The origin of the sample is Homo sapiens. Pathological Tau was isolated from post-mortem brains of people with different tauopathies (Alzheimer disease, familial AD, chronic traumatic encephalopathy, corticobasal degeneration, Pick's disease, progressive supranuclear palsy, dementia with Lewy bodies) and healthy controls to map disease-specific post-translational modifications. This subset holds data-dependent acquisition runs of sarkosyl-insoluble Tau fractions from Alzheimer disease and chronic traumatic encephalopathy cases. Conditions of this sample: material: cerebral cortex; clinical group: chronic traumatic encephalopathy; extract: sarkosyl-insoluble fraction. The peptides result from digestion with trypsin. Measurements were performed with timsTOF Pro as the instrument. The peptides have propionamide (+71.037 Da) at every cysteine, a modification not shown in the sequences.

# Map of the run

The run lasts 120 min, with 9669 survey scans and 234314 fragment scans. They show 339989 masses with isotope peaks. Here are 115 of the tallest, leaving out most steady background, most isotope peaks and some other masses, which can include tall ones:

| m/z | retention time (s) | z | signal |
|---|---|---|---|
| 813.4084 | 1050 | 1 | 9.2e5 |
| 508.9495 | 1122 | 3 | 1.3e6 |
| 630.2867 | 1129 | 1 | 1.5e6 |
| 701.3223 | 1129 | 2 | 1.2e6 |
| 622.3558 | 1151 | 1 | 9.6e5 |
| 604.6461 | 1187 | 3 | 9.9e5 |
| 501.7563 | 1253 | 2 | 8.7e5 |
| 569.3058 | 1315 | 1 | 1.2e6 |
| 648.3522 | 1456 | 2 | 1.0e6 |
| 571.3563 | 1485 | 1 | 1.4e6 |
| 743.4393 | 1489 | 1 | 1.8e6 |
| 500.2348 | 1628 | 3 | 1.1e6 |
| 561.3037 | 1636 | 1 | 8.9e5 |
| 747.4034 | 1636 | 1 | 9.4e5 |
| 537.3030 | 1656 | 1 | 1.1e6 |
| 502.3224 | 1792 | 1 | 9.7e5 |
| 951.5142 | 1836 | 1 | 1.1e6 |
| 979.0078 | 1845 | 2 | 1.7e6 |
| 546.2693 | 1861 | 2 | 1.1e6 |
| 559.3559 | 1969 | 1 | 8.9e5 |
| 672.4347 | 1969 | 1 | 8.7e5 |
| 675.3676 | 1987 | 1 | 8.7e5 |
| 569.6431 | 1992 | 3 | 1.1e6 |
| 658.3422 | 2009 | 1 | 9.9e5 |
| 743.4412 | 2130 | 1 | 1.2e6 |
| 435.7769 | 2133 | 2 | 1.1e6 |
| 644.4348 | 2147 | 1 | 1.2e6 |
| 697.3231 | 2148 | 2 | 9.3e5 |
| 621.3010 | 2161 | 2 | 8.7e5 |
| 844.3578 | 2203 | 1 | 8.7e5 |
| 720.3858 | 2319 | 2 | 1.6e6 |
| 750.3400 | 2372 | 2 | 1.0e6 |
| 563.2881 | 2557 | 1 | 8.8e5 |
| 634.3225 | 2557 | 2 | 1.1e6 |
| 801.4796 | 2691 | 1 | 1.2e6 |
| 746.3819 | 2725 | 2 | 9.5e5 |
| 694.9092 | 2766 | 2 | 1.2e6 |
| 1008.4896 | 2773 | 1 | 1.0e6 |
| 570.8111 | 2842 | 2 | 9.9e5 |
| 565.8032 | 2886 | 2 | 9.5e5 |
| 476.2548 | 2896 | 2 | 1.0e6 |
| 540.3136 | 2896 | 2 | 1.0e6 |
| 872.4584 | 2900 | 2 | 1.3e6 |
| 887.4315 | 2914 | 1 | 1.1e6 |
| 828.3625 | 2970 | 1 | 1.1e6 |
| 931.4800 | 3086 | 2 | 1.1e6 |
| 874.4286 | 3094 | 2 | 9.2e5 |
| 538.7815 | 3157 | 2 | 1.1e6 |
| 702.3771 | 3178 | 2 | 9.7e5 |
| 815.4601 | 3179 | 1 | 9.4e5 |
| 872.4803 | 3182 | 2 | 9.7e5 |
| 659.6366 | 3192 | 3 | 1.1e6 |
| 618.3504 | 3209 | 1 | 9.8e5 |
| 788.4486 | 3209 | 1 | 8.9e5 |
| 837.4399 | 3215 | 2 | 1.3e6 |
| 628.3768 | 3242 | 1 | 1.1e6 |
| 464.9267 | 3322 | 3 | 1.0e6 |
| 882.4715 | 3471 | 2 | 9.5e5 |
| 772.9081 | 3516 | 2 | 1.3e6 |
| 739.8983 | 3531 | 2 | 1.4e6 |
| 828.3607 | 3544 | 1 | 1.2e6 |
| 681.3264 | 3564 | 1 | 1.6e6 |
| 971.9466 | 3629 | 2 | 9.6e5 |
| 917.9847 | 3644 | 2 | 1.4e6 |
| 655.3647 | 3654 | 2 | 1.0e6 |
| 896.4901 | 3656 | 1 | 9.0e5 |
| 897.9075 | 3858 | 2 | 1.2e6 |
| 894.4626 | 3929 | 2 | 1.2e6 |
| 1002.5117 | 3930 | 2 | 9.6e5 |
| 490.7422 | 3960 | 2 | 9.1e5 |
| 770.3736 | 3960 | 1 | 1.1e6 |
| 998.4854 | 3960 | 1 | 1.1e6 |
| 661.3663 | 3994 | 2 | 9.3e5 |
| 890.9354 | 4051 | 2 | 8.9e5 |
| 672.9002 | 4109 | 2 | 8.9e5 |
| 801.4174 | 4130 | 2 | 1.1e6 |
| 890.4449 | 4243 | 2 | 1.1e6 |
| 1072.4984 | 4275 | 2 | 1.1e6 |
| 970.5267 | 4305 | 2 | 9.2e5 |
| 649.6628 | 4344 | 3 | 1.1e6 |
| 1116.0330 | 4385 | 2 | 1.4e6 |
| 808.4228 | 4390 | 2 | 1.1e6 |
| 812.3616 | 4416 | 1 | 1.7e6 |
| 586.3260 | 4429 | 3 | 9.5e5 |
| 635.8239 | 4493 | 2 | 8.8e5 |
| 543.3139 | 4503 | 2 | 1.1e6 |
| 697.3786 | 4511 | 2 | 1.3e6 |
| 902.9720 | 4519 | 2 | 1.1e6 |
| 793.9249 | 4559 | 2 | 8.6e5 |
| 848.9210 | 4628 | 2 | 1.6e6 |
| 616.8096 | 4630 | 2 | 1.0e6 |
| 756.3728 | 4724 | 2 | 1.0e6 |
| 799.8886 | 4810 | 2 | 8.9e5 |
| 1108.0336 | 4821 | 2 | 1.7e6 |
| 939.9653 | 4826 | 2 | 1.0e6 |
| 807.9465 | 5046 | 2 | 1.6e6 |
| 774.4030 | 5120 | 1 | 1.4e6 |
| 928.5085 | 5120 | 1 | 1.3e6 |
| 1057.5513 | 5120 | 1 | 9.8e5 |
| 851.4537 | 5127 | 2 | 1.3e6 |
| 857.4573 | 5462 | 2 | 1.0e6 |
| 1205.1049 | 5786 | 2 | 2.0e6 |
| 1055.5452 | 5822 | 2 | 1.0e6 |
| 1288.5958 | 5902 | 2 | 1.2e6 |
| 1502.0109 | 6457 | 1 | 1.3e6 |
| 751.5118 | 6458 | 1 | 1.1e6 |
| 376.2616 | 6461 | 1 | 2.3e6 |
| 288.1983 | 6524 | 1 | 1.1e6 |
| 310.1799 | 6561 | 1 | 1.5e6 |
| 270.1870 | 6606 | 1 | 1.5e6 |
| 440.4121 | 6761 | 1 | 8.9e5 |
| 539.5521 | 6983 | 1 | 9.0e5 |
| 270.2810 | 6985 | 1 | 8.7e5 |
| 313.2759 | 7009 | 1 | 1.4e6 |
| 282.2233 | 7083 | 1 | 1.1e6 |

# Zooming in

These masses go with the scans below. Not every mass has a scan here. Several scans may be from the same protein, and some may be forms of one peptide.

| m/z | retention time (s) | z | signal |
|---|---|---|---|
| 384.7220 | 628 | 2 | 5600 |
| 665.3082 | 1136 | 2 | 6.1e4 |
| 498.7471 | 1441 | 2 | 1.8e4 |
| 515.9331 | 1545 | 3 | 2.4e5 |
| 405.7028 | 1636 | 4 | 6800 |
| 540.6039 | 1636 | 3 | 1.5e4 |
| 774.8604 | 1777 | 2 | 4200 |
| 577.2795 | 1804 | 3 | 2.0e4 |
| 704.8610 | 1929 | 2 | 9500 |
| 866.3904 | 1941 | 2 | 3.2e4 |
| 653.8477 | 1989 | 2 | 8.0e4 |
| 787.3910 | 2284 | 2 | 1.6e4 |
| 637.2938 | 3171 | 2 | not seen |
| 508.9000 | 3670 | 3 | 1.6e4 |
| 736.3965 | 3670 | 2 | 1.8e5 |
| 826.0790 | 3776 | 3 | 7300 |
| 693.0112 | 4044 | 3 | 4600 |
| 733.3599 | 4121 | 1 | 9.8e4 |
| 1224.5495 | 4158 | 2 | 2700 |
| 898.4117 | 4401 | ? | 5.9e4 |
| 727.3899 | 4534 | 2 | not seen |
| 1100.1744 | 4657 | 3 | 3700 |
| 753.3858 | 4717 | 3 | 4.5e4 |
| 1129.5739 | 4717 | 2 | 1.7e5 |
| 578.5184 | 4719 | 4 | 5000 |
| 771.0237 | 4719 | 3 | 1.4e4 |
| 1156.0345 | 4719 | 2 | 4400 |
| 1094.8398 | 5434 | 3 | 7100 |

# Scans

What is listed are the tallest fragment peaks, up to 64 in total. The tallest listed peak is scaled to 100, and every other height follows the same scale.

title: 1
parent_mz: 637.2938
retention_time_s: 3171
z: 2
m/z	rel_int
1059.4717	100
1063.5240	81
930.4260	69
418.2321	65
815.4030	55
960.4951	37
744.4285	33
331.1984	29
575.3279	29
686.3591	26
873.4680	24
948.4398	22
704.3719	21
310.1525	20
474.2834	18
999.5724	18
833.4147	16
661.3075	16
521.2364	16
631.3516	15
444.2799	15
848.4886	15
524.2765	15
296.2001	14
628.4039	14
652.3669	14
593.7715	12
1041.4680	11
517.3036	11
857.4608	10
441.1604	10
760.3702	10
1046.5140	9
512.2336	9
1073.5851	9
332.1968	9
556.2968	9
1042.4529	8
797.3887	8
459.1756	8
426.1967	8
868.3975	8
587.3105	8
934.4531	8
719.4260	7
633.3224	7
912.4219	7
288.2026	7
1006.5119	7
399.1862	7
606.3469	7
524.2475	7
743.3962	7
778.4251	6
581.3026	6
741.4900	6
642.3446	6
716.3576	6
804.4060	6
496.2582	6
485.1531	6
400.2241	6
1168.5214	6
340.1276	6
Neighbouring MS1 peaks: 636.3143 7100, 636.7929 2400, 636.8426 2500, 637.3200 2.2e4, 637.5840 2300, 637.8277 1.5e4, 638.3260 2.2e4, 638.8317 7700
Assignments: 288.2026 y2 | 474.2834 y3 | 575.3279 y4 | 704.3719 y5 | 815.4030 y6 | 930.4260 y7 | 1059.4717 y8 | 459.1756 b4 | 686.3591 y5-H2O | 797.3887 y6-H2O | 912.4219 y7-H2O | 1041.4680 y8-H2O | 1042.4529 y8-NH3 | 521.2364 y8-H2O 2+ | 441.1604 b4-H2O | 485.1531 internal-EDE[-18.0106]E
Hits:
1) DVEDE[-18.0106]ETWIR	likely, 75%
2) DVED[-18.0106]EETWIR	unlikely, 5%
3) DVEDEE[-18.0106]TWIR	unlikely, 5%
Positional isomers that this scan does not fully resolve.

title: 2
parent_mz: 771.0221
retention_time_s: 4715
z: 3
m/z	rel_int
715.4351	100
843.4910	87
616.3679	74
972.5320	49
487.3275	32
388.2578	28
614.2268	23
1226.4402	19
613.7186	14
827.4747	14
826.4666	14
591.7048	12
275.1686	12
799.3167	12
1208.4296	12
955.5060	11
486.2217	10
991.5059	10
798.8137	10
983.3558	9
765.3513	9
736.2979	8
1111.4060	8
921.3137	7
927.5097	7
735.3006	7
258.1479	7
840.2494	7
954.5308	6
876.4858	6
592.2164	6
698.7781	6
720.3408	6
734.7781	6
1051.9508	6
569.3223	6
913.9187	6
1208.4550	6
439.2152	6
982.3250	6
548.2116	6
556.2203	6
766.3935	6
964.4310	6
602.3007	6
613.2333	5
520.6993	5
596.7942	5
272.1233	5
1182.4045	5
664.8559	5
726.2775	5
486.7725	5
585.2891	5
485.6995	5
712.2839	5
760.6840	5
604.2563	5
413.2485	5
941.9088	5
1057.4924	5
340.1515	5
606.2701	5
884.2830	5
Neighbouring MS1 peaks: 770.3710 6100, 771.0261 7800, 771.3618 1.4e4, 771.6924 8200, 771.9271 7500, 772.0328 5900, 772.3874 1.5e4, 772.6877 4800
Assignments: 275.1686 y2 | 388.2578 y3 | 487.3275 y4 | 616.3679 y5 | 715.4351 y6 | 843.4910 y7 | 972.5320 y8 | 486.7725 y8 2+ | 664.8559 y12 2+ | 272.1233 b3 | 884.2830 b8 | 983.3558 b9 | 1111.4060 b11 | 1226.4402 b12 | 258.1479 y2-NH3 | 826.4666 y7-NH3 | 413.2485 y7-H2O 2+ | 954.5308 y8-H2O | 955.5060 y8-NH3 | 1208.4296 b12-H2O | 765.3513 prec-NH3 3+ | 486.2217 internal-DLEQ | 827.4747 y7-NH3 M+1
Hits:
1) EAALTSEEVGADLEQVEVLQK with an iron(III) ion in place of three protons (+52.911 Da); the site is not settled	probable, 90%

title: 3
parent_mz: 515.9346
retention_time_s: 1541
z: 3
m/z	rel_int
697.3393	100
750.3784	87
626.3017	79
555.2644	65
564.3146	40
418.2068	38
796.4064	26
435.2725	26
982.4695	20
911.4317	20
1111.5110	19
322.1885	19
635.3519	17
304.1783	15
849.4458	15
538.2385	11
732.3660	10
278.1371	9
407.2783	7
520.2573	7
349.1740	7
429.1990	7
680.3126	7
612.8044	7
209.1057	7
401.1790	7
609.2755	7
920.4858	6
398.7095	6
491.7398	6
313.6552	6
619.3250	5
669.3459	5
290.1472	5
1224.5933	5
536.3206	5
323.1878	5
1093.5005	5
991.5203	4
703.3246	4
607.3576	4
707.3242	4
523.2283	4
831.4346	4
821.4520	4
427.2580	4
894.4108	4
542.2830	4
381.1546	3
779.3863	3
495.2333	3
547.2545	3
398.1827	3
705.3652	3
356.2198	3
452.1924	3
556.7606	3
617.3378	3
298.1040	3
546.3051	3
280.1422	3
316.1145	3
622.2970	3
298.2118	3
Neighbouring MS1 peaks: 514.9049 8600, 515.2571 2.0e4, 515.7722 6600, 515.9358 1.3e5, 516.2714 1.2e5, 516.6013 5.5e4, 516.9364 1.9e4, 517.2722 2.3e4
Assignments: 290.1472 y2 | 418.2068 y3 | 555.2644 y4 | 278.1371 y4 2+ | 626.3017 y5 | 313.6552 y5 2+ | 697.3393 y6 | 349.1740 y6 2+ | 796.4064 y7 | 398.7095 y7 2+ | 911.4317 y8 | 982.4695 y9 | 491.7398 y9 2+ | 1111.5110 y10 | 1224.5933 y11 | 612.8044 y11 2+ | 669.3459 y12 2+ | 209.1057 b2 | 322.1885 b3 | 435.2725 b4 | 564.3146 b5 | 635.3519 b6 | 750.3784 b7 | 849.4458 b8 | 920.4858 b9 | 991.5203 b10 | 401.1790 y3-NH3 | 538.2385 y4-NH3 | 609.2755 y5-NH3 | 680.3126 y6-NH3 | 779.3863 y7-NH3 | 894.4108 y8-NH3 | 1093.5005 y10-H2O | 547.2545 y10-H2O 2+ | 304.1783 b3-H2O | 546.3051 b5-H2O | 617.3378 b6-H2O | 732.3660 b7-H2O | 831.4346 b8-H2O | 407.2783 a4 | 536.3206 a5 | 607.3576 a6 | 821.4520 a8 | 280.1422 internal-AAH | 298.1040 internal-EAD-H2O | 298.2118 internal-ALL | 316.1145 internal-EAD | 356.2198 internal-LLE | 381.1546 internal-HQD | 427.2580 internal-ALLE | 429.1990 internal-LEAD | 452.1924 internal-AHQD
Hits:
1) HALLEADVAAHQDR	confident, 99%

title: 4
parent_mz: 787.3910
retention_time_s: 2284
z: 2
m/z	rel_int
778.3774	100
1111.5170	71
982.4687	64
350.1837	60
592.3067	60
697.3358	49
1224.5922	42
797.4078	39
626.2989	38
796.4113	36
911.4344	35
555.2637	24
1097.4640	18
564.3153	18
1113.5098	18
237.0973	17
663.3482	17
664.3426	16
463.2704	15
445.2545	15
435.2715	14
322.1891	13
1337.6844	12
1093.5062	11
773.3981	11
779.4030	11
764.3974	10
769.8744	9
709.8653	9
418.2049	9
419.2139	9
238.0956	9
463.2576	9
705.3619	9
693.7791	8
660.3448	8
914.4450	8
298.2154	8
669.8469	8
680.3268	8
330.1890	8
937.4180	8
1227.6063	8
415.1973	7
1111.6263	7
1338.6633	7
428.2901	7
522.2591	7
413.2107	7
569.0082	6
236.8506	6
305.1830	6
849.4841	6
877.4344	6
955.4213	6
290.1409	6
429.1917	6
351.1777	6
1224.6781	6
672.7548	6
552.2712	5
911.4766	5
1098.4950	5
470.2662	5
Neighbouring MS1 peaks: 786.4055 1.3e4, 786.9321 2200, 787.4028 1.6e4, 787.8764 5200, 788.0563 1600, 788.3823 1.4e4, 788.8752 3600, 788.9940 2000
Against scan 3, the neutral mass is about 27.99 Da heavier. Recurring here: that scan's y4, y5, y6, y7, y8, y9, y10 and y11. Moved by the same mass: that scan's b2 to 237.0973, b3 to 350.1837, b5 to 592.3067, b6 to 663.3482, b7 to 778.3774.
Assignments: 290.1409 y2 | 418.2049 y3 | 555.2637 y4 | 626.2989 y5 | 697.3358 y6 | 796.4113 y7 | 911.4344 y8 | 982.4687 y9 | 1111.5170 y10 | 1224.5922 y11 | 1337.6844 y12 | 237.0973 b2 | 350.1837 b3 | 463.2704 b4 | 592.3067 b5 | 663.3482 b6 | 778.3774 b7 | 877.4344 b8 | 1093.5062 y10-H2O | 660.3448 y12-H2O 2+ | 445.2545 b4-H2O | 322.1891 a3 | 435.2715 a4 | 564.3153 a5 | 298.2154 internal-ALL
Hits:
1) [+27.9949]-HALLEADVAAHQDR	likely, 80%

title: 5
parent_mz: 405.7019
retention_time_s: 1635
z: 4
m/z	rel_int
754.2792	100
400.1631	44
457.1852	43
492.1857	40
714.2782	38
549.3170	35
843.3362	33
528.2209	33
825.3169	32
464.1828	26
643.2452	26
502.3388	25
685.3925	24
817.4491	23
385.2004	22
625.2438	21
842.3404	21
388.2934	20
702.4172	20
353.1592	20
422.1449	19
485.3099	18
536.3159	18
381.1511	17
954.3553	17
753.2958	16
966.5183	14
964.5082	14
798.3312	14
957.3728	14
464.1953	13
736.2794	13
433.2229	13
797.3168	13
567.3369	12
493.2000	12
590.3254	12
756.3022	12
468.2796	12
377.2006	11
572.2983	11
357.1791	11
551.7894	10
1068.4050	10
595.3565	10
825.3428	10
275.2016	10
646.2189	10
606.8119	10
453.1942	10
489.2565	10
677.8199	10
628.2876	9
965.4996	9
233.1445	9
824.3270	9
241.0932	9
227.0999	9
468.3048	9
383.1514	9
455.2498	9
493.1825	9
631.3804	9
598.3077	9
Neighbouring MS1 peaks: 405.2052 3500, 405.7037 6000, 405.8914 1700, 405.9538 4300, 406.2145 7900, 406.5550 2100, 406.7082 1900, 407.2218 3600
Assignments: 388.2934 y3 | 502.3388 y4 | 631.3804 y5 | 702.4172 y6 | 817.4491 y7 | 964.5082 y8 | 485.3099 y4-NH3 | 685.3925 y6-NH3 | 606.8119 y11-NH3 2+
Hits:
1) FQDAGHFDAENIKK	probable, 90%

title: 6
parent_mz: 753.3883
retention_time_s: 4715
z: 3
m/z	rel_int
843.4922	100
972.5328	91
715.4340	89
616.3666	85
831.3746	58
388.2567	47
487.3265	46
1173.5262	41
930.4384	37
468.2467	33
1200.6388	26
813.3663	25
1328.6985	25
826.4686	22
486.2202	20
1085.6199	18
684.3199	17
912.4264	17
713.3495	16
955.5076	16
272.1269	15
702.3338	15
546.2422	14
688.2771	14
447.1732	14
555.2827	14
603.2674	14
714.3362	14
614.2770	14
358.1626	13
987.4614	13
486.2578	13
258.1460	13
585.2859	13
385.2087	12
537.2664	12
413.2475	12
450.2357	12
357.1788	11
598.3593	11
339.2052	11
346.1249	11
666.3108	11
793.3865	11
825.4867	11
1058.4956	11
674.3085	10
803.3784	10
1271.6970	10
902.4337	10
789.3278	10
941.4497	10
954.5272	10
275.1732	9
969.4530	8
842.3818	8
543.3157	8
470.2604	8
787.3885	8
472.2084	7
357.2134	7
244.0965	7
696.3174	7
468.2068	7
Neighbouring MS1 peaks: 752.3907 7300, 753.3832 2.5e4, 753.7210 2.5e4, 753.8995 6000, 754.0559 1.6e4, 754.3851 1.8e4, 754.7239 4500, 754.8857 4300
Relative to scan 2, this peptide measures about 52.90 Da lighter. Shared peaks include scan 2's b3, y2, y3, y4, y5, y6, y7 and y8. Shifted by that mass: scan 2's b8 to 831.3746, b9 to 930.4384, b11 to 1058.4956, b12 to 1173.5262.
Assignments: 275.1732 y2 | 388.2567 y3 | 487.3265 y4 | 616.3666 y5 | 715.4340 y6 | 843.4922 y7 | 972.5328 y8 | 1085.6199 y9 | 543.3157 y9 2+ | 1200.6388 y10 | 1271.6970 y11 | 1328.6985 y12 | 272.1269 b3 | 385.2087 b4 | 486.2578 b5 | 702.3338 b7 | 831.3746 b8 | 930.4384 b9 | 987.4614 b10 | 1058.4956 b11 | 1173.5262 b12 | 258.1460 y2-NH3 | 598.3593 y5-H2O | 825.4867 y7-H2O | 826.4686 y7-NH3 | 413.2475 y7-H2O 2+ | 954.5272 y8-H2O | 955.5076 y8-NH3 | 468.2467 b5-H2O | 555.2827 b6-H2O | 684.3199 b7-H2O | 813.3663 b8-H2O | 912.4264 b9-H2O | 969.4530 b10-H2O | 357.2134 a4 | 803.3784 a8 | 346.1249 internal-SEE | 357.1788 internal-EQV | 358.1626 internal-EEV | 447.1732 internal-TSEE | 470.2604 internal-LEQV | 486.2202 internal-DLEQ
Hits:
1) EAALTSEEVGADLEQVEVLQK	confident, 99%

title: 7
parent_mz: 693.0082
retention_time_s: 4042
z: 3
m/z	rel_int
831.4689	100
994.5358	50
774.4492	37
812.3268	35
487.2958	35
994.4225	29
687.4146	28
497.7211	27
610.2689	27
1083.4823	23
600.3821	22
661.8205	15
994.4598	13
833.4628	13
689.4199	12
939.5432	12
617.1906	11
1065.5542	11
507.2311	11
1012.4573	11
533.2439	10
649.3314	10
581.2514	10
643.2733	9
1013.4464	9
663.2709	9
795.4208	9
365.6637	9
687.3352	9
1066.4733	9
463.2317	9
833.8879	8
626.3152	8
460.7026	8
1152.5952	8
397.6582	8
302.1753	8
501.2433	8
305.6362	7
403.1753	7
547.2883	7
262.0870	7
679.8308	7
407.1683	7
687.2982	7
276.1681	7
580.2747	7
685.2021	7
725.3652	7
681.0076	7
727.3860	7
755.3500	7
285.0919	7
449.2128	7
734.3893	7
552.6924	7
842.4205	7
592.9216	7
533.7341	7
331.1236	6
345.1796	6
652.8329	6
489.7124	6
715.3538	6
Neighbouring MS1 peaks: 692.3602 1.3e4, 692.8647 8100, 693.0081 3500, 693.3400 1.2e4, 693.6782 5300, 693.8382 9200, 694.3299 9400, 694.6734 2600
Assignments: 487.2958 y4 | 600.3821 y5 | 687.4146 y6 | 774.4492 y7 | 831.4689 y8 | 994.5358 y9 | 1065.5542 y10 | 1152.5952 y11 | 734.3893 y14 2+ | 610.2689 b5 | 305.6362 b5 2+ | 812.3268 b7 | 1012.4573 b9 | 1083.4823 b10 | 725.3652 y14-H2O 2+ | 397.6582 b7-H2O 2+ | 994.4225 b9-H2O | 497.7211 b9-H2O 2+ | 533.2439 b10-H2O 2+ | 643.2733 b12-H2O 2+ | 687.3352 prec-NH3 3+ | 345.1796 internal-GSSI
Hits:
1) [+27.9949]-HEALMSDLSAYGSSIQALR	likely, 70%

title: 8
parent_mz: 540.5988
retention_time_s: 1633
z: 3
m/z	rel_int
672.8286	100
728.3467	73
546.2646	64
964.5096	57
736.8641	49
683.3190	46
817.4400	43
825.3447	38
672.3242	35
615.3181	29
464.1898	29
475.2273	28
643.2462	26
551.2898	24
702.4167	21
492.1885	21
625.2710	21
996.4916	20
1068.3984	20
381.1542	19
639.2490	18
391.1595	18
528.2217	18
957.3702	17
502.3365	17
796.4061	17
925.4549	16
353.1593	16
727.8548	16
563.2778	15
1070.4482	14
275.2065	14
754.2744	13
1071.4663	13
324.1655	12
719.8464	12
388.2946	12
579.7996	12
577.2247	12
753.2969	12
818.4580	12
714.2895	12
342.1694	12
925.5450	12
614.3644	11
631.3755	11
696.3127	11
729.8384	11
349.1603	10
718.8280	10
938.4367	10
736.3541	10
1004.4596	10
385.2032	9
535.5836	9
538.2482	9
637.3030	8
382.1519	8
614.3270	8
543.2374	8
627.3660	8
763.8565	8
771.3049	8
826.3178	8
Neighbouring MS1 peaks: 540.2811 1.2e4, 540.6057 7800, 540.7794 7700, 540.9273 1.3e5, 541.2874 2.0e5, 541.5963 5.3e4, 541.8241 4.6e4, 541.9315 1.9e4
Same neutral mass as scan 5, at another charge and at about the same time. Shared peaks include that scan's y3, y4, y5, y6, y7 and y8.
Assignments: 275.2065 y2 | 388.2946 y3 | 502.3365 y4 | 631.3755 y5 | 702.4167 y6 | 817.4400 y7 | 964.5096 y8 | 551.2898 y9 2+ | 579.7996 y10 2+ | 615.3181 y11 2+ | 672.8286 y12 2+ | 736.8641 y13 2+ | 391.1595 b3 | 727.8548 y13-H2O 2+ | 639.2490 b6-NH3 | 728.3467 b13-H2O 2+ | 381.1542 internal-DAGH
Hits:
1) FQDAGHFDAENIKK	confident, 99%

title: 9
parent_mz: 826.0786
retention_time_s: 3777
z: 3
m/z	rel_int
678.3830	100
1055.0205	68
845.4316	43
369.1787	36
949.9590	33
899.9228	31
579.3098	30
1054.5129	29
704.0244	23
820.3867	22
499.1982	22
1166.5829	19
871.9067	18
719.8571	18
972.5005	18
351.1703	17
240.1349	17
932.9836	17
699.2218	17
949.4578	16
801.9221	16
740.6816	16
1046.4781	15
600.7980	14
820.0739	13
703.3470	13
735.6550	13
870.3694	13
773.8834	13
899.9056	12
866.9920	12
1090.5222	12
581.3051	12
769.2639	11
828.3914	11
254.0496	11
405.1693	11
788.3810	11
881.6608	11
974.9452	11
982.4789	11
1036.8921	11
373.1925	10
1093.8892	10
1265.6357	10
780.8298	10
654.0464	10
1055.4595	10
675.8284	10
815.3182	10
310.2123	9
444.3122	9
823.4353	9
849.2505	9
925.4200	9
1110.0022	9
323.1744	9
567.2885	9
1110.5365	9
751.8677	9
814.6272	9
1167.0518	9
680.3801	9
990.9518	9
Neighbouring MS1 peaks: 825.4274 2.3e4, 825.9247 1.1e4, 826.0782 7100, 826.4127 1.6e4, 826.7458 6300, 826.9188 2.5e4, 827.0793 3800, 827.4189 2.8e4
Assignments: 444.3122 y4 | 1090.5222 y10 | 719.8571 y13 2+ | 899.9228 y17 2+ | 949.4578 y18 2+ | 1054.5129 y20 2+ | 703.3470 y20 3+ | 240.1349 b2 | 369.1787 b3 | 579.3098 b5 | 678.3830 b6 | 600.7980 y11-H2O 2+ | 1110.5365 y21-NH3 2+ | 351.1703 b3-H2O | 820.0739 prec-H2O 3+ | 820.3867 prec-NH3 3+ | 310.2123 internal-PIV | 949.9590 y18 2+ M+1 | 1055.0205 y20 2+ M+1
Hits:
1) [-18.0106]-EKEPIVGSTDYGKDEDSAEALLK	unlikely, 35%

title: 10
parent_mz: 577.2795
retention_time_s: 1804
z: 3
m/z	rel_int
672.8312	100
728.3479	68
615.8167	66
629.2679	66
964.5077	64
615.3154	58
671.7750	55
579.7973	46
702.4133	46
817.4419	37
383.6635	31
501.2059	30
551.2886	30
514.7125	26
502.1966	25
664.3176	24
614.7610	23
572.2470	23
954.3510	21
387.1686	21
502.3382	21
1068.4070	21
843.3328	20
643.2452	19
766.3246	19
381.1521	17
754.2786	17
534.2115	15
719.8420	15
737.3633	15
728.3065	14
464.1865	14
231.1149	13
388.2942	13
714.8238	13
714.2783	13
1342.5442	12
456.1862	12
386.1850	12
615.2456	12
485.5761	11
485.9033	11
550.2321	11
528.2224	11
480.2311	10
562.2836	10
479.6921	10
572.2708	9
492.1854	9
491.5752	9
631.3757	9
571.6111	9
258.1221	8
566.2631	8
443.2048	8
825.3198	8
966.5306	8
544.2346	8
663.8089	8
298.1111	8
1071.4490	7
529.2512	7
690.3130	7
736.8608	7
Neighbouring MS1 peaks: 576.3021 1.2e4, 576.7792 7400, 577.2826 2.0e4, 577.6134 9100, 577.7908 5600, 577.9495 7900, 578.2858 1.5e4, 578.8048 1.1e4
Assignments: none made
Hits: no peptide assigned

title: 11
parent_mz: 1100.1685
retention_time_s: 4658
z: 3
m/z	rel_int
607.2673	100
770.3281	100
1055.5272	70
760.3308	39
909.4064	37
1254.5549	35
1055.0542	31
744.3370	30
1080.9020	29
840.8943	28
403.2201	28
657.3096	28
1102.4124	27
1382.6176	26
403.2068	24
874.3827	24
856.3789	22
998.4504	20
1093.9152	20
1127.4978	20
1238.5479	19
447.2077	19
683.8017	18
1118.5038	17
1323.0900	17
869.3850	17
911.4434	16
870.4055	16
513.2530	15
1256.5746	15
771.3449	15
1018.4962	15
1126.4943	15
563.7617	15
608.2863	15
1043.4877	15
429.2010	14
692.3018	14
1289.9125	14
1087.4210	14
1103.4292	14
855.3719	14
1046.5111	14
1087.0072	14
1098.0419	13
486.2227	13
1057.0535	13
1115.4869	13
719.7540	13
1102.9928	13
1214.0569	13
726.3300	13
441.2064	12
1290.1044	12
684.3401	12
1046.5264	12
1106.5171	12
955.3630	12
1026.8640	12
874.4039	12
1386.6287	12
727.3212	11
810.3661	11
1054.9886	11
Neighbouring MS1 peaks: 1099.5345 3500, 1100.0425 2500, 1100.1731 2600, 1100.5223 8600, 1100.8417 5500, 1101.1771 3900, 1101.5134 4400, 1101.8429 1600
Assignments: 403.2068 y3 | 607.2673 y5 | 770.3281 y6 | 869.3850 y7 | 998.4504 y8 | 1126.4943 y9 | 563.7617 y9 2+ | 1254.5549 y10 | 1382.6176 y11 | 840.8943 y14 2+ | 1054.9886 y18 2+ | 657.3096 b6 | 744.3370 b7 | 1043.4877 b10 | 726.3300 b7-H2O | 855.3719 b8-H2O | 1127.4978 y9 M+1
Hits:
1) VAEDLESEGLM[+15.9949]AEEVQAVQQQEVYGM[+15.9949]MPR	likely, 70%
2) VAEDLESEGLM[+15.9949]AEEVQAVQQQEVYGMM[+15.9949]PR	unlikely, 20%
Positional isomers that this scan does not fully resolve.

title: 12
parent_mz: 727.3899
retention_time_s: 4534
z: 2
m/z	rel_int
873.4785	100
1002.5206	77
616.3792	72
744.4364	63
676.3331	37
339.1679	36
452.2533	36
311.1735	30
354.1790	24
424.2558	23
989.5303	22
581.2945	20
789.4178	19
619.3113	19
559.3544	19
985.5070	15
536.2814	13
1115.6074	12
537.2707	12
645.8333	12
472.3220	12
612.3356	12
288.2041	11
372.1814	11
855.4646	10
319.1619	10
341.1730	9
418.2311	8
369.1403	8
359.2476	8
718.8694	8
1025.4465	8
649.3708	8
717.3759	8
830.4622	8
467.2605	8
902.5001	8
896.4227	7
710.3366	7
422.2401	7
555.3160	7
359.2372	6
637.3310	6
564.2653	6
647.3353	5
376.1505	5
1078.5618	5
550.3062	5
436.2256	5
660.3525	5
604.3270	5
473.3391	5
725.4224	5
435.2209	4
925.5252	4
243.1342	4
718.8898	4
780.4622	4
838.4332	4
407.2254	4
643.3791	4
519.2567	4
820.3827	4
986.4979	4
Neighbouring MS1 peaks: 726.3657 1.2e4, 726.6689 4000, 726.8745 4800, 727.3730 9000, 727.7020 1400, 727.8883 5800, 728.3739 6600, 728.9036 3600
Assignments: 288.2041 y2 | 359.2372 y3 | 472.3220 y4 | 559.3544 y5 | 616.3792 y6 | 744.4364 y7 | 873.4785 y8 | 1002.5206 y9 | 1115.6074 y10 | 339.1679 b3 | 452.2533 b4 | 581.2945 b5 | 710.3366 b6 | 855.4646 y8-H2O | 985.5070 y9-NH3 | 435.2209 b4-NH3 | 564.2653 b5-NH3 | 820.3827 b7-H2O | 311.1735 a3 | 424.2558 a4 | 718.8694 prec-NH3 2+ | 243.1342 internal-LE
Hits:
1) [-18.0106]-ENLLEEQGSIALR	likely, 75%

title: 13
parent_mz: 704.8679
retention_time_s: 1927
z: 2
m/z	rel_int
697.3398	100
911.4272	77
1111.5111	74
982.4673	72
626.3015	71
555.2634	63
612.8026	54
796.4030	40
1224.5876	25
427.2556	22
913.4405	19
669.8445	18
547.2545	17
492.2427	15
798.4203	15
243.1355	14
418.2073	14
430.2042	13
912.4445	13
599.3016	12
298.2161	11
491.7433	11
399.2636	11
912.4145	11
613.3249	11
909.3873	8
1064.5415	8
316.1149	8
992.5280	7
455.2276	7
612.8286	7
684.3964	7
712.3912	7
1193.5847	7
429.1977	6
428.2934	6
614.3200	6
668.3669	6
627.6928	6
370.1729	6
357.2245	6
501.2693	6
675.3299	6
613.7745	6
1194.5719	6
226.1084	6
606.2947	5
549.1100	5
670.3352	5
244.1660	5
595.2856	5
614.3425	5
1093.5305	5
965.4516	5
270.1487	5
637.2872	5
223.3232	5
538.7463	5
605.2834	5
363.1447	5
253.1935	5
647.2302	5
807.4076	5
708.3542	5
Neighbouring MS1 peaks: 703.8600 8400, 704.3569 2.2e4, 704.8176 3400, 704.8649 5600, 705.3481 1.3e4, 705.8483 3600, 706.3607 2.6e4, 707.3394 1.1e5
Against scan 3, this peptide measures about 137.06 Da lighter. Recurring here: that scan's y6, y7, y8, y9, y9 2+, y10, y11 and y11 2+. Shifted by that mass: that scan's b4 to 298.2161 (b3 here), b5 to 427.2556 (b4 here), b7 to 613.3249 (b6 here), b8 to 712.3912 (b7 here).
Assignments: 418.2073 y3 | 555.2634 y4 | 626.3015 y5 | 697.3398 y6 | 796.4030 y7 | 911.4272 y8 | 982.4673 y9 | 491.7433 y9 2+ | 1111.5111 y10 | 1224.5876 y11 | 612.8026 y11 2+ | 298.2161 b3 | 427.2556 b4 | 613.3249 b6 | 712.3912 b7 | 965.4516 y9-NH3 | 547.2545 y10-H2O 2+ | 399.2636 a4 | 684.3964 a7 | 243.1355 internal-LE | 316.1149 internal-EAD | 429.1977 internal-LEAD
Hits:
1) ALLEADVAAHQDR	confident, 99%

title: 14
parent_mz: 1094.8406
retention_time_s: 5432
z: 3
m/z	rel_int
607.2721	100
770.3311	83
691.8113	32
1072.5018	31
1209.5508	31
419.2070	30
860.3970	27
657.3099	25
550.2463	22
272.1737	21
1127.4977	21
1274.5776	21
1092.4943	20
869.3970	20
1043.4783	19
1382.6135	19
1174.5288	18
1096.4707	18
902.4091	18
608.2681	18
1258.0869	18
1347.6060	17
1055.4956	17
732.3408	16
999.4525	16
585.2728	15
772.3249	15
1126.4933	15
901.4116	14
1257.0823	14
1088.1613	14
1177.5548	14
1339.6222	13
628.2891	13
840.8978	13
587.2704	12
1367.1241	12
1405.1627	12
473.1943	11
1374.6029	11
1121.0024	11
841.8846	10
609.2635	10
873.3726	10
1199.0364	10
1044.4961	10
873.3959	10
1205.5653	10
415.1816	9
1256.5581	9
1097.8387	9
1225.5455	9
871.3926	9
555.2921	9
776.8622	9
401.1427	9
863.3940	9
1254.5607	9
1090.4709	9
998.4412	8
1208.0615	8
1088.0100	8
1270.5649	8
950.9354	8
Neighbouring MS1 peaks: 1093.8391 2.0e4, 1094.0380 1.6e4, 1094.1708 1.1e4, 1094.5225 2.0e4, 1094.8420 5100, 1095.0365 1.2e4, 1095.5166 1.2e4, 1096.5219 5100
Assignments: 272.1737 y2 | 419.2070 y3 | 550.2463 y4 | 607.2721 y5 | 770.3311 y6 | 869.3970 y7 | 998.4412 y8 | 1126.4933 y9 | 1254.5607 y10 | 1382.6135 y11 | 691.8113 y11 2+ | 776.8622 y13 2+ | 840.8978 y14 2+ | 1205.5653 y21 2+ | 415.1816 b4 | 657.3099 b6 | 873.3726 b8 | 1043.4783 b10 | 1174.5288 b11 | 1374.6029 b13 | 732.3408 y12-H2O 2+
Hits:
1) VAEDLESEGLMAEEVQAVQQQEVYGMM[+15.9949]PR	probable, 95%

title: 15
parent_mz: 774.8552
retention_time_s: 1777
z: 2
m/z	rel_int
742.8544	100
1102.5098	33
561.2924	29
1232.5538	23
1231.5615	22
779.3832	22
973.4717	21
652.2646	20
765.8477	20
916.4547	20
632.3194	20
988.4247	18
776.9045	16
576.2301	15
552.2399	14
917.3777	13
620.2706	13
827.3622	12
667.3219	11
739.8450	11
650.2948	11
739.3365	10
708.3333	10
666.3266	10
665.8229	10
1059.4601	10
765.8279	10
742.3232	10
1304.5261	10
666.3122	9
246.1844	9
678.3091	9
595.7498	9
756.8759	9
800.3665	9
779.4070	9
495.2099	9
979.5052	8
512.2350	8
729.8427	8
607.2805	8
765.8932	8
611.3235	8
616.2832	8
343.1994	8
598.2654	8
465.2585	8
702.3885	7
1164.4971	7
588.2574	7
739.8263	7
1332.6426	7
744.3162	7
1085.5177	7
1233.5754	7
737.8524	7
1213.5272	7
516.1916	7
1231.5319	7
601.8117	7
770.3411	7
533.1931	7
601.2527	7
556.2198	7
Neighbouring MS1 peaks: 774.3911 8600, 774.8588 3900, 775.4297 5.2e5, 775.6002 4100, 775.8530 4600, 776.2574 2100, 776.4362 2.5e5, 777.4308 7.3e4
Assignments: 246.1844 y2 | 561.2924 y5 | 632.3194 y6 | 779.3832 y7 | 916.4547 y8 | 973.4717 y9 | 1102.5098 y10 | 1231.5615 y11 | 616.2832 y11 2+ | 665.8229 y12 2+ | 739.3365 y13 2+ | 576.2301 b5 | 917.3777 b8 | 988.4247 b9 | 1059.4601 b10 | 652.2646 b12 2+ | 343.1994 y3-H2O | 1213.5272 y11-H2O | 607.2805 y11-H2O 2+ | 512.2350 b5-CH4SO | 742.8544 prec-CH4SO 2+ | 765.8477 prec-H2O 2+ | 666.3266 y12 2+ M+1 | 739.8450 y13 2+ M+1
Hits:
1) AM[+15.9949]VEEGHFAAEDVK	confident, 99%

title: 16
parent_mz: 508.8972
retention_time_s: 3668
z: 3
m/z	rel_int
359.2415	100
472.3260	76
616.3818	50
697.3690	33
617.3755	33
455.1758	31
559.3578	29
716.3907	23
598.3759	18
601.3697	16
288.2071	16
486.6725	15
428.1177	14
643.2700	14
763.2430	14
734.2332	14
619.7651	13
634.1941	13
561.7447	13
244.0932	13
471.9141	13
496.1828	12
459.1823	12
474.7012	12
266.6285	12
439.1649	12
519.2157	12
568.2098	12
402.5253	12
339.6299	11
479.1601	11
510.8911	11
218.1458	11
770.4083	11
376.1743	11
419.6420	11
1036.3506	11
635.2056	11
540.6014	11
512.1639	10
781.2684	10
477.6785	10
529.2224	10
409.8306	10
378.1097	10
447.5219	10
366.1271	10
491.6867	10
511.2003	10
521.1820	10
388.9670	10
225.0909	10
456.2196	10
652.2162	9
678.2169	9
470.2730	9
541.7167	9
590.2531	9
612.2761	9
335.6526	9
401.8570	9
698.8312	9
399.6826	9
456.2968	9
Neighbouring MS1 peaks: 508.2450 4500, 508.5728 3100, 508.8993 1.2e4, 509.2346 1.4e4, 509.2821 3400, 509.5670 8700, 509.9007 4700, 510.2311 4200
Assignments: 288.2071 y2 | 359.2415 y3 | 472.3260 y4 | 559.3578 y5 | 616.3818 y6 | 244.0932 b2 | 652.2162 b5 | 781.2684 b6 | 598.3759 y6-H2O | 519.2157 y9-H2O 2+ | 763.2430 b6-H2O | 1036.3506 b9-NH3
Hits:
1) ENLLEEQGSIALR plus an iron(III) ion in place of three protons (+52.911 Da), site not determined	probable, 90%

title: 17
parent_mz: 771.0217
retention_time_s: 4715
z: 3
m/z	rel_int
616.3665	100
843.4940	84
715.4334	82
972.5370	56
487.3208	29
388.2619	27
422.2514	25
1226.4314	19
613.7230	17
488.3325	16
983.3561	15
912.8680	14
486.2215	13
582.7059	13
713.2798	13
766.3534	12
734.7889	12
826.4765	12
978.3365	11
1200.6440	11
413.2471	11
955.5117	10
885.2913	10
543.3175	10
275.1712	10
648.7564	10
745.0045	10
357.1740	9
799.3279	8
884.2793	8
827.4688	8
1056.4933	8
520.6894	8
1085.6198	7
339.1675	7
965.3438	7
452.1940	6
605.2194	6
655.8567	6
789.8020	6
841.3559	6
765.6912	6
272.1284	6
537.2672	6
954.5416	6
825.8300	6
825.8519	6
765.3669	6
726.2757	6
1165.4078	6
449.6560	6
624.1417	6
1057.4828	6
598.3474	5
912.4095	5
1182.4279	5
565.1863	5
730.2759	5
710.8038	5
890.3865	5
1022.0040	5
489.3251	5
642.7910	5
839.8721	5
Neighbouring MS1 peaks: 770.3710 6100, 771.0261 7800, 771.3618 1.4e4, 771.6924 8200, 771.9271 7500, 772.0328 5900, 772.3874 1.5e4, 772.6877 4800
Same precursor as scan 2 and at about the same time. Shared peaks include that scan's b12, y2, y3, y4, y5, y6, y7 and y8.
Assignments: 275.1712 y2 | 388.2619 y3 | 487.3208 y4 | 616.3665 y5 | 715.4334 y6 | 843.4940 y7 | 422.2514 y7 2+ | 972.5370 y8 | 1085.6198 y9 | 543.3175 y9 2+ | 1200.6440 y10 | 272.1284 b3 | 884.2793 b8 | 983.3561 b9 | 1226.4314 b12 | 598.3474 y5-H2O | 826.4765 y7-NH3 | 413.2471 y7-H2O 2+ | 955.5117 y8-NH3 | 655.8567 y12-H2O 2+ | 965.3438 b9-H2O | 339.1675 internal-EQV-H2O | 357.1740 internal-EQV | 486.2215 internal-DLEQ
Hits:
1) EAALTSEEVGADLEQVEVLQK with an iron(III) ion in place of three protons (+52.911 Da); the site is not settled	probable, 90%

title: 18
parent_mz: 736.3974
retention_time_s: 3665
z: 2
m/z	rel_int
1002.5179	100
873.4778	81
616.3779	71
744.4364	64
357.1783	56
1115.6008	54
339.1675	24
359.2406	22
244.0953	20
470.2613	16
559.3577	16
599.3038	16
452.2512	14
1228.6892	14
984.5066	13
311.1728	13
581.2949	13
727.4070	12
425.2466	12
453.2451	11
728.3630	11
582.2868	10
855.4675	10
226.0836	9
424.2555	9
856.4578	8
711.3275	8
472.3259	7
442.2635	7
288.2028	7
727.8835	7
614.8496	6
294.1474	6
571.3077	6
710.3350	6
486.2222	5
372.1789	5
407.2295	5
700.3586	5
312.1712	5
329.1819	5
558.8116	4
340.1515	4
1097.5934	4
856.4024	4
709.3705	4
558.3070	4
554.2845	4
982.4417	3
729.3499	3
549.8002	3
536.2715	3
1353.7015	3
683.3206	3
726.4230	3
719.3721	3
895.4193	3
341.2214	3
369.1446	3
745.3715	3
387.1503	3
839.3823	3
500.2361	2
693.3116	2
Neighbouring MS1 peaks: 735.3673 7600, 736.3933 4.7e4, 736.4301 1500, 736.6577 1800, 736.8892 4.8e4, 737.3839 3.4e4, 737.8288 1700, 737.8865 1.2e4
Against scan 16, this peptide measures about 52.89 Da lighter. The peaks in common include that scan's b2, y2, y3, y4, y5 and y6.
Assignments: 288.2028 y2 | 359.2406 y3 | 472.3259 y4 | 559.3577 y5 | 616.3779 y6 | 744.4364 y7 | 873.4778 y8 | 1002.5179 y9 | 1115.6008 y10 | 558.3070 y10 2+ | 1228.6892 y11 | 614.8496 y11 2+ | 244.0953 b2 | 357.1783 b3 | 470.2613 b4 | 599.3038 b5 | 856.4024 b7 | 726.4230 y7-H2O | 727.4070 y7-NH3 | 855.4675 y8-H2O | 856.4578 y8-NH3 | 984.5066 y9-H2O | 1097.5934 y10-H2O | 226.0836 b2-H2O | 339.1675 b3-H2O | 340.1515 b3-NH3 | 452.2512 b4-H2O | 581.2949 b5-H2O | 710.3350 b6-H2O | 711.3275 b6-NH3 | 839.3823 b7-NH3 | 895.4193 b8-H2O | 982.4417 b9-H2O | 329.1819 a3 | 442.2635 a4 | 571.3077 a5 | 727.8835 prec-NH3 2+ | 341.2214 internal-NLL | 372.1789 internal-LEE | 387.1503 internal-EEQ | 500.2361 internal-LEEQ | 558.8116 y10 2+ M+1
Hits:
1) ENLLEEQGSIALR	confident, 99%

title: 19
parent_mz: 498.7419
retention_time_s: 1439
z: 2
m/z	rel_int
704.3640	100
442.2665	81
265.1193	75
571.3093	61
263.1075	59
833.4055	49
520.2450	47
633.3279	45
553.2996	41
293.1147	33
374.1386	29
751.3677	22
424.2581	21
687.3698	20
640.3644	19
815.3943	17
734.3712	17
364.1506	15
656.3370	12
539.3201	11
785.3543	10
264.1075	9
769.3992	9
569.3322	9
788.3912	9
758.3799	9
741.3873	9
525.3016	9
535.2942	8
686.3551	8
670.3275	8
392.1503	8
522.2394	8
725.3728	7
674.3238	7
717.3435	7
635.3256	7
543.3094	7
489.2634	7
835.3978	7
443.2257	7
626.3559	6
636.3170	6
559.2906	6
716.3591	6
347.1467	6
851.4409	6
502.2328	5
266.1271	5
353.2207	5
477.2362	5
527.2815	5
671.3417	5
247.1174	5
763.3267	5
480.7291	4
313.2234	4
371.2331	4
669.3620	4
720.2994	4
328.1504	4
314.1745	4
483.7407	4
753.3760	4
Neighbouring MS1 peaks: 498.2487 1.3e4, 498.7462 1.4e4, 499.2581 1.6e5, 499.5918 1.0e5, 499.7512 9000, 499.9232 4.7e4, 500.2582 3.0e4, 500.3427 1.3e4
Assignments: 263.1075 y2 | 392.1503 y3 | 520.2450 y4 | 633.3279 y5 | 704.3640 y6 | 833.4055 y7 | 293.1147 b2 | 364.1506 b3 | 477.2362 b4 | 734.3712 b6 | 328.1504 y3-CH4SO | 374.1386 y3-H2O | 502.2328 y4-H2O | 569.3322 y5-CH4SO | 640.3644 y6-CH4SO | 686.3551 y6-H2O | 815.3943 y7-H2O | 716.3591 b6-H2O | 717.3435 b6-NH3 | 265.1193 a2 | 313.2234 internal-ALK | 314.1745 internal-EAL | 442.2665 internal-EALK
Hits:
1) YEALKEPM[+15.9949]	probable, 95%

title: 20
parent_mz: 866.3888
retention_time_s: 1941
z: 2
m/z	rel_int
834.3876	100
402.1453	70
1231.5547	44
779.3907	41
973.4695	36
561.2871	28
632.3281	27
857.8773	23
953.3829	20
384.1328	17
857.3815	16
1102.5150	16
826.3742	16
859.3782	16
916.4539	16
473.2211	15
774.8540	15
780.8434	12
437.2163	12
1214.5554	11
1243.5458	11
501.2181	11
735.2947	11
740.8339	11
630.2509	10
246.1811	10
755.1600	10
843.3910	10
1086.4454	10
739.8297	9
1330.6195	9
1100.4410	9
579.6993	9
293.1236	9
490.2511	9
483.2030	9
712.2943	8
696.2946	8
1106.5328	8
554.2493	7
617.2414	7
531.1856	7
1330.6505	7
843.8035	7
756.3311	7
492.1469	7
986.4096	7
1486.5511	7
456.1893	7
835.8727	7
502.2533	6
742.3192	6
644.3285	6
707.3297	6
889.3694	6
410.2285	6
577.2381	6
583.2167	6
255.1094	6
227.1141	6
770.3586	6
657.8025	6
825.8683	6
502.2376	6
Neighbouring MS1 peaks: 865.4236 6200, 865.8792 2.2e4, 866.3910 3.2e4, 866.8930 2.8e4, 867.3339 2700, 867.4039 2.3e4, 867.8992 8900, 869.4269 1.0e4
Assignments: none made
Hits: unknown

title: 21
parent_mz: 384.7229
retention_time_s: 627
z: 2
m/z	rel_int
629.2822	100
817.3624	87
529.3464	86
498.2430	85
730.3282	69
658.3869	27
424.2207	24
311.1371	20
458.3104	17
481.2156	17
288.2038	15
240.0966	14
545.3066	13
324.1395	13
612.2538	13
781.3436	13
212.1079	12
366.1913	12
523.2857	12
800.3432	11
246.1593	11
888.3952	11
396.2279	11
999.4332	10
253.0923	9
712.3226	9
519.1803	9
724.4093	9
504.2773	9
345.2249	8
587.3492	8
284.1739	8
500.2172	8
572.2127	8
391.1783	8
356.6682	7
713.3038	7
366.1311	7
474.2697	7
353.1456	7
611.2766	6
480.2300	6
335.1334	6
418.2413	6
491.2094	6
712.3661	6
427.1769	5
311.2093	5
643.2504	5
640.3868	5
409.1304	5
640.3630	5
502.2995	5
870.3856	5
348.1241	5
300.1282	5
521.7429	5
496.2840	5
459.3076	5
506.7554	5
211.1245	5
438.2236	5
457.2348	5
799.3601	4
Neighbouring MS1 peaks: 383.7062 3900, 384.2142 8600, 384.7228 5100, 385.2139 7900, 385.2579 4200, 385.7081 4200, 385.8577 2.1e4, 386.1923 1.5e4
Assignments: 246.1593 y2 | 345.2249 y3 | 458.3104 y4 | 529.3464 y5 | 640.3868 y6 | 240.0966 b2 | 311.1371 b3 | 424.2207 b4 | 523.2857 b5 | 396.2279 a4
Hits:
1) QE[-18.0106]ALVAR	likely, 65%

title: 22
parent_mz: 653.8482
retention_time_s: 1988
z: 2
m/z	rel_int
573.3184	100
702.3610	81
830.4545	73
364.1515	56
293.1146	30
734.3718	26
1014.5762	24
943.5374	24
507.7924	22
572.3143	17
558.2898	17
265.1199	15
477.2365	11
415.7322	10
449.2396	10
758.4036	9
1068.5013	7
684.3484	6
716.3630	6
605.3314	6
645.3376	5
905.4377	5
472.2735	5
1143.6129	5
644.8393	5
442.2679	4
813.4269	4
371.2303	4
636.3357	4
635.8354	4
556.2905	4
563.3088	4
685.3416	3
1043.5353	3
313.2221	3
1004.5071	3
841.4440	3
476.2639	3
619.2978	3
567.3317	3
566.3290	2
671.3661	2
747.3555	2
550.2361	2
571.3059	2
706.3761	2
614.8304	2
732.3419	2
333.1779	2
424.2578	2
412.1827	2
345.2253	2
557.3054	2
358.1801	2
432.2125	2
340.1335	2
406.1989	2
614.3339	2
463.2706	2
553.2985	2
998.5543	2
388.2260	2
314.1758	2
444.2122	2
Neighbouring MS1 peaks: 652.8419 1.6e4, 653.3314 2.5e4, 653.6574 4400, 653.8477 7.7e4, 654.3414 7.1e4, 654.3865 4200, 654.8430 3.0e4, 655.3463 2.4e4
Against scan 19, the neutral mass is about 310.21 Da heavier. Shared peaks include that scan's b2, b3, b4 and b6. Shifted by that mass: that scan's y2 to 573.3184 (y5 here), y3 to 702.3610 (y6 here), y4 to 830.4545 (y7 here), y5 to 943.5374 (y8 here), y6 to 1014.5762 (y9 here).
Assignments: 345.2253 y3 | 476.2639 y4 | 573.3184 y5 | 702.3610 y6 | 830.4545 y7 | 415.7322 y7 2+ | 943.5374 y8 | 472.2735 y8 2+ | 1014.5762 y9 | 507.7924 y9 2+ | 1143.6129 y10 | 572.3143 y10 2+ | 293.1146 b2 | 364.1515 b3 | 477.2365 b4 | 605.3314 b5 | 734.3718 b6 | 556.2905 y5-NH3 | 684.3484 y6-H2O | 463.2706 y8-H2O 2+ | 563.3088 y10-H2O 2+ | 716.3630 b6-H2O | 265.1199 a2 | 449.2396 a4 | 706.3761 a6 | 644.8393 prec-H2O 2+ | 645.3376 prec-NH3 2+ | 313.2221 internal-ALK | 371.2303 internal-LKE | 442.2679 internal-EALK
Hits:
1) YEALKEPMVAR	confident, 99%

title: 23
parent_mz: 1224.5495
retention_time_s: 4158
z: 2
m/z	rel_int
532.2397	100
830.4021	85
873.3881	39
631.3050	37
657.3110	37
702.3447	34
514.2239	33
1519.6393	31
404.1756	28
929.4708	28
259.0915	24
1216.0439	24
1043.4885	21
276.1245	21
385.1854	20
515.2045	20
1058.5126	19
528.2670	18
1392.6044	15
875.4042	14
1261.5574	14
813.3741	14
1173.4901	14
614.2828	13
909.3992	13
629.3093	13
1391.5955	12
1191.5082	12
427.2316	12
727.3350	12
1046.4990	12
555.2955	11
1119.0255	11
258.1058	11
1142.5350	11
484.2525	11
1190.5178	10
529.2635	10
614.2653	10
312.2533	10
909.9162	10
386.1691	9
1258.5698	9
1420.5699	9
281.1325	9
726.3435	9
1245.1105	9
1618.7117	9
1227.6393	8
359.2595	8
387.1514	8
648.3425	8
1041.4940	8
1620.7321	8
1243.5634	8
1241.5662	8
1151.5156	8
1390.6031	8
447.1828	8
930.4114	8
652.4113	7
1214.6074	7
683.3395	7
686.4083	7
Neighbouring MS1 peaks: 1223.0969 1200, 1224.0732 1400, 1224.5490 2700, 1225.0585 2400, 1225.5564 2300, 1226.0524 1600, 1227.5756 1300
Compared with scan 14, this peptide measures about 834.42 Da lighter. The peaks in common include scan 14's b6, b8 and b10.
Assignments: 276.1245 y2 | 404.1756 y3 | 532.2397 y4 | 631.3050 y5 | 702.3447 y6 | 830.4021 y7 | 929.4708 y8 | 1058.5126 y9 | 1258.5698 y11 | 528.2670 b5 | 657.3110 b6 | 873.3881 b8 | 930.4114 b9 | 1043.4885 b10 | 1190.5178 b11 | 1261.5574 b12 | 1390.6031 b13 | 1519.6393 b14 | 1618.7117 b15 | 258.1058 y2-H2O | 259.0915 y2-NH3 | 386.1691 y3-H2O | 387.1514 y3-NH3 | 514.2239 y4-H2O | 515.2045 y4-NH3 | 614.2828 y5-NH3 | 813.3741 y7-NH3 | 1041.4940 y9-NH3 | 1241.5662 y11-NH3 | 726.3435 b7-H2O | 1243.5634 b12-H2O | 1216.0439 prec-NH3 2+ | 385.1854 internal-QQQ | 427.2316 internal-QAVQ | 484.2525 internal-VQQQ | 1391.5955 b13 M+1 | 1392.6044 b13 M+2
Hits:
1) VAEDLESEGLM[+15.9949]AEEVQAVQQQE	confident, 99%

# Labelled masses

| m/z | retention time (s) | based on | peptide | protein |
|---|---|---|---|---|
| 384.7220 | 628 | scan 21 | QE[-18.0106]ALVAR (uncertain) | SPTAN1, if the peptide is right |
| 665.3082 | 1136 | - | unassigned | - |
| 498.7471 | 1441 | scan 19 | YEALKEPM[+15.9949] | SPTAN1 |
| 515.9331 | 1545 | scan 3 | HALLEADVAAHQDR | SPTAN1 |
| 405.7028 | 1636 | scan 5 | FQDAGHFDAENIKK | SPTAN1 |
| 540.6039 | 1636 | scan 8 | FQDAGHFDAENIKK | SPTAN1 |
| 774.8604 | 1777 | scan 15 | AM[+15.9949]VEEGHFAAEDVK | SPTAN1 |
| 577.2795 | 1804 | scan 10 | unassigned | - |
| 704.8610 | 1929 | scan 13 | ALLEADVAAHQDR | SPTAN1 |
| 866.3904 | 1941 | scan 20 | unassigned | - |
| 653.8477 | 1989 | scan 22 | YEALKEPMVAR | SPTAN1 |
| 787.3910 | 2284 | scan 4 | [+27.9949]-HALLEADVAAHQDR (uncertain) | SPTAN1, if the peptide is right |
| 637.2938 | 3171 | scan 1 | DVEDE[-18.0106]ETWIR (site uncertain) | SPTAN1 |
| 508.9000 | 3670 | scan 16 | ENLLEEQGSIALR plus an iron(III) ion in place of three protons (+52.911 Da), site not determined | SPTAN1 |
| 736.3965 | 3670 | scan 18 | ENLLEEQGSIALR | SPTAN1 |
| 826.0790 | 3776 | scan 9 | [-18.0106]-EKEPIVGSTDYGKDEDSAEALLK (only a guess) | SPTAN1, if the peptide is right |
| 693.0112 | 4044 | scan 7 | [+27.9949]-HEALMSDLSAYGSSIQALR (uncertain) | SPTAN1, if the peptide is right |
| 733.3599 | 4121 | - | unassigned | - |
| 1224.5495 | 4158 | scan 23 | VAEDLESEGLM[+15.9949]AEEVQAVQQQE | SPTAN1 |
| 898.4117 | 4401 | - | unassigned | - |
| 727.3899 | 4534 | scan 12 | [-18.0106]-ENLLEEQGSIALR (uncertain) | SPTAN1, if the peptide is right |
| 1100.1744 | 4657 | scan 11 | VAEDLESEGLM[+15.9949]AEEVQAVQQQEVYGM[+15.9949]MPR (site uncertain) | SPTAN1 |
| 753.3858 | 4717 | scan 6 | EAALTSEEVGADLEQVEVLQK | SPTAN1 |
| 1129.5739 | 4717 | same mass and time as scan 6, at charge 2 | EAALTSEEVGADLEQVEVLQK | SPTAN1 |
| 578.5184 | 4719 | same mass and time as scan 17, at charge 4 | EAALTSEEVGADLEQVEVLQK + an iron(III) ion in place of three protons (+52.911 Da) (site open) | SPTAN1 |
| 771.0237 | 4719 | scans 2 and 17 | EAALTSEEVGADLEQVEVLQK with an iron(III) ion in place of three protons (+52.911 Da); the site is not settled | SPTAN1 |
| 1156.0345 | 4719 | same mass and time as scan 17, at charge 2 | EAALTSEEVGADLEQVEVLQK + an iron(III) ion in place of three protons (+52.911 Da) (site open) | SPTAN1 |
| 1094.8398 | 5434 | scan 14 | VAEDLESEGLMAEEVQAVQQQEVYGMM[+15.9949]PR | SPTAN1 |

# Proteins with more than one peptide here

- Scans 1, 2, 3, 5, 6, 8, 11, 13, 14, 15, 16, 17, 18, 19, 22 and 23: 11 peptides of Spectrin alpha chain, non-erythrocytic 1 (SPTAN1, Q13813). These scans cover residues 720-733, 744-757, 766-776, 792-801, 849-862, 1033-1045, 1111-1131 and 1153-1181 of its 2472 residues. Scans 4, 7, 9, 12 and 21 may belong here too.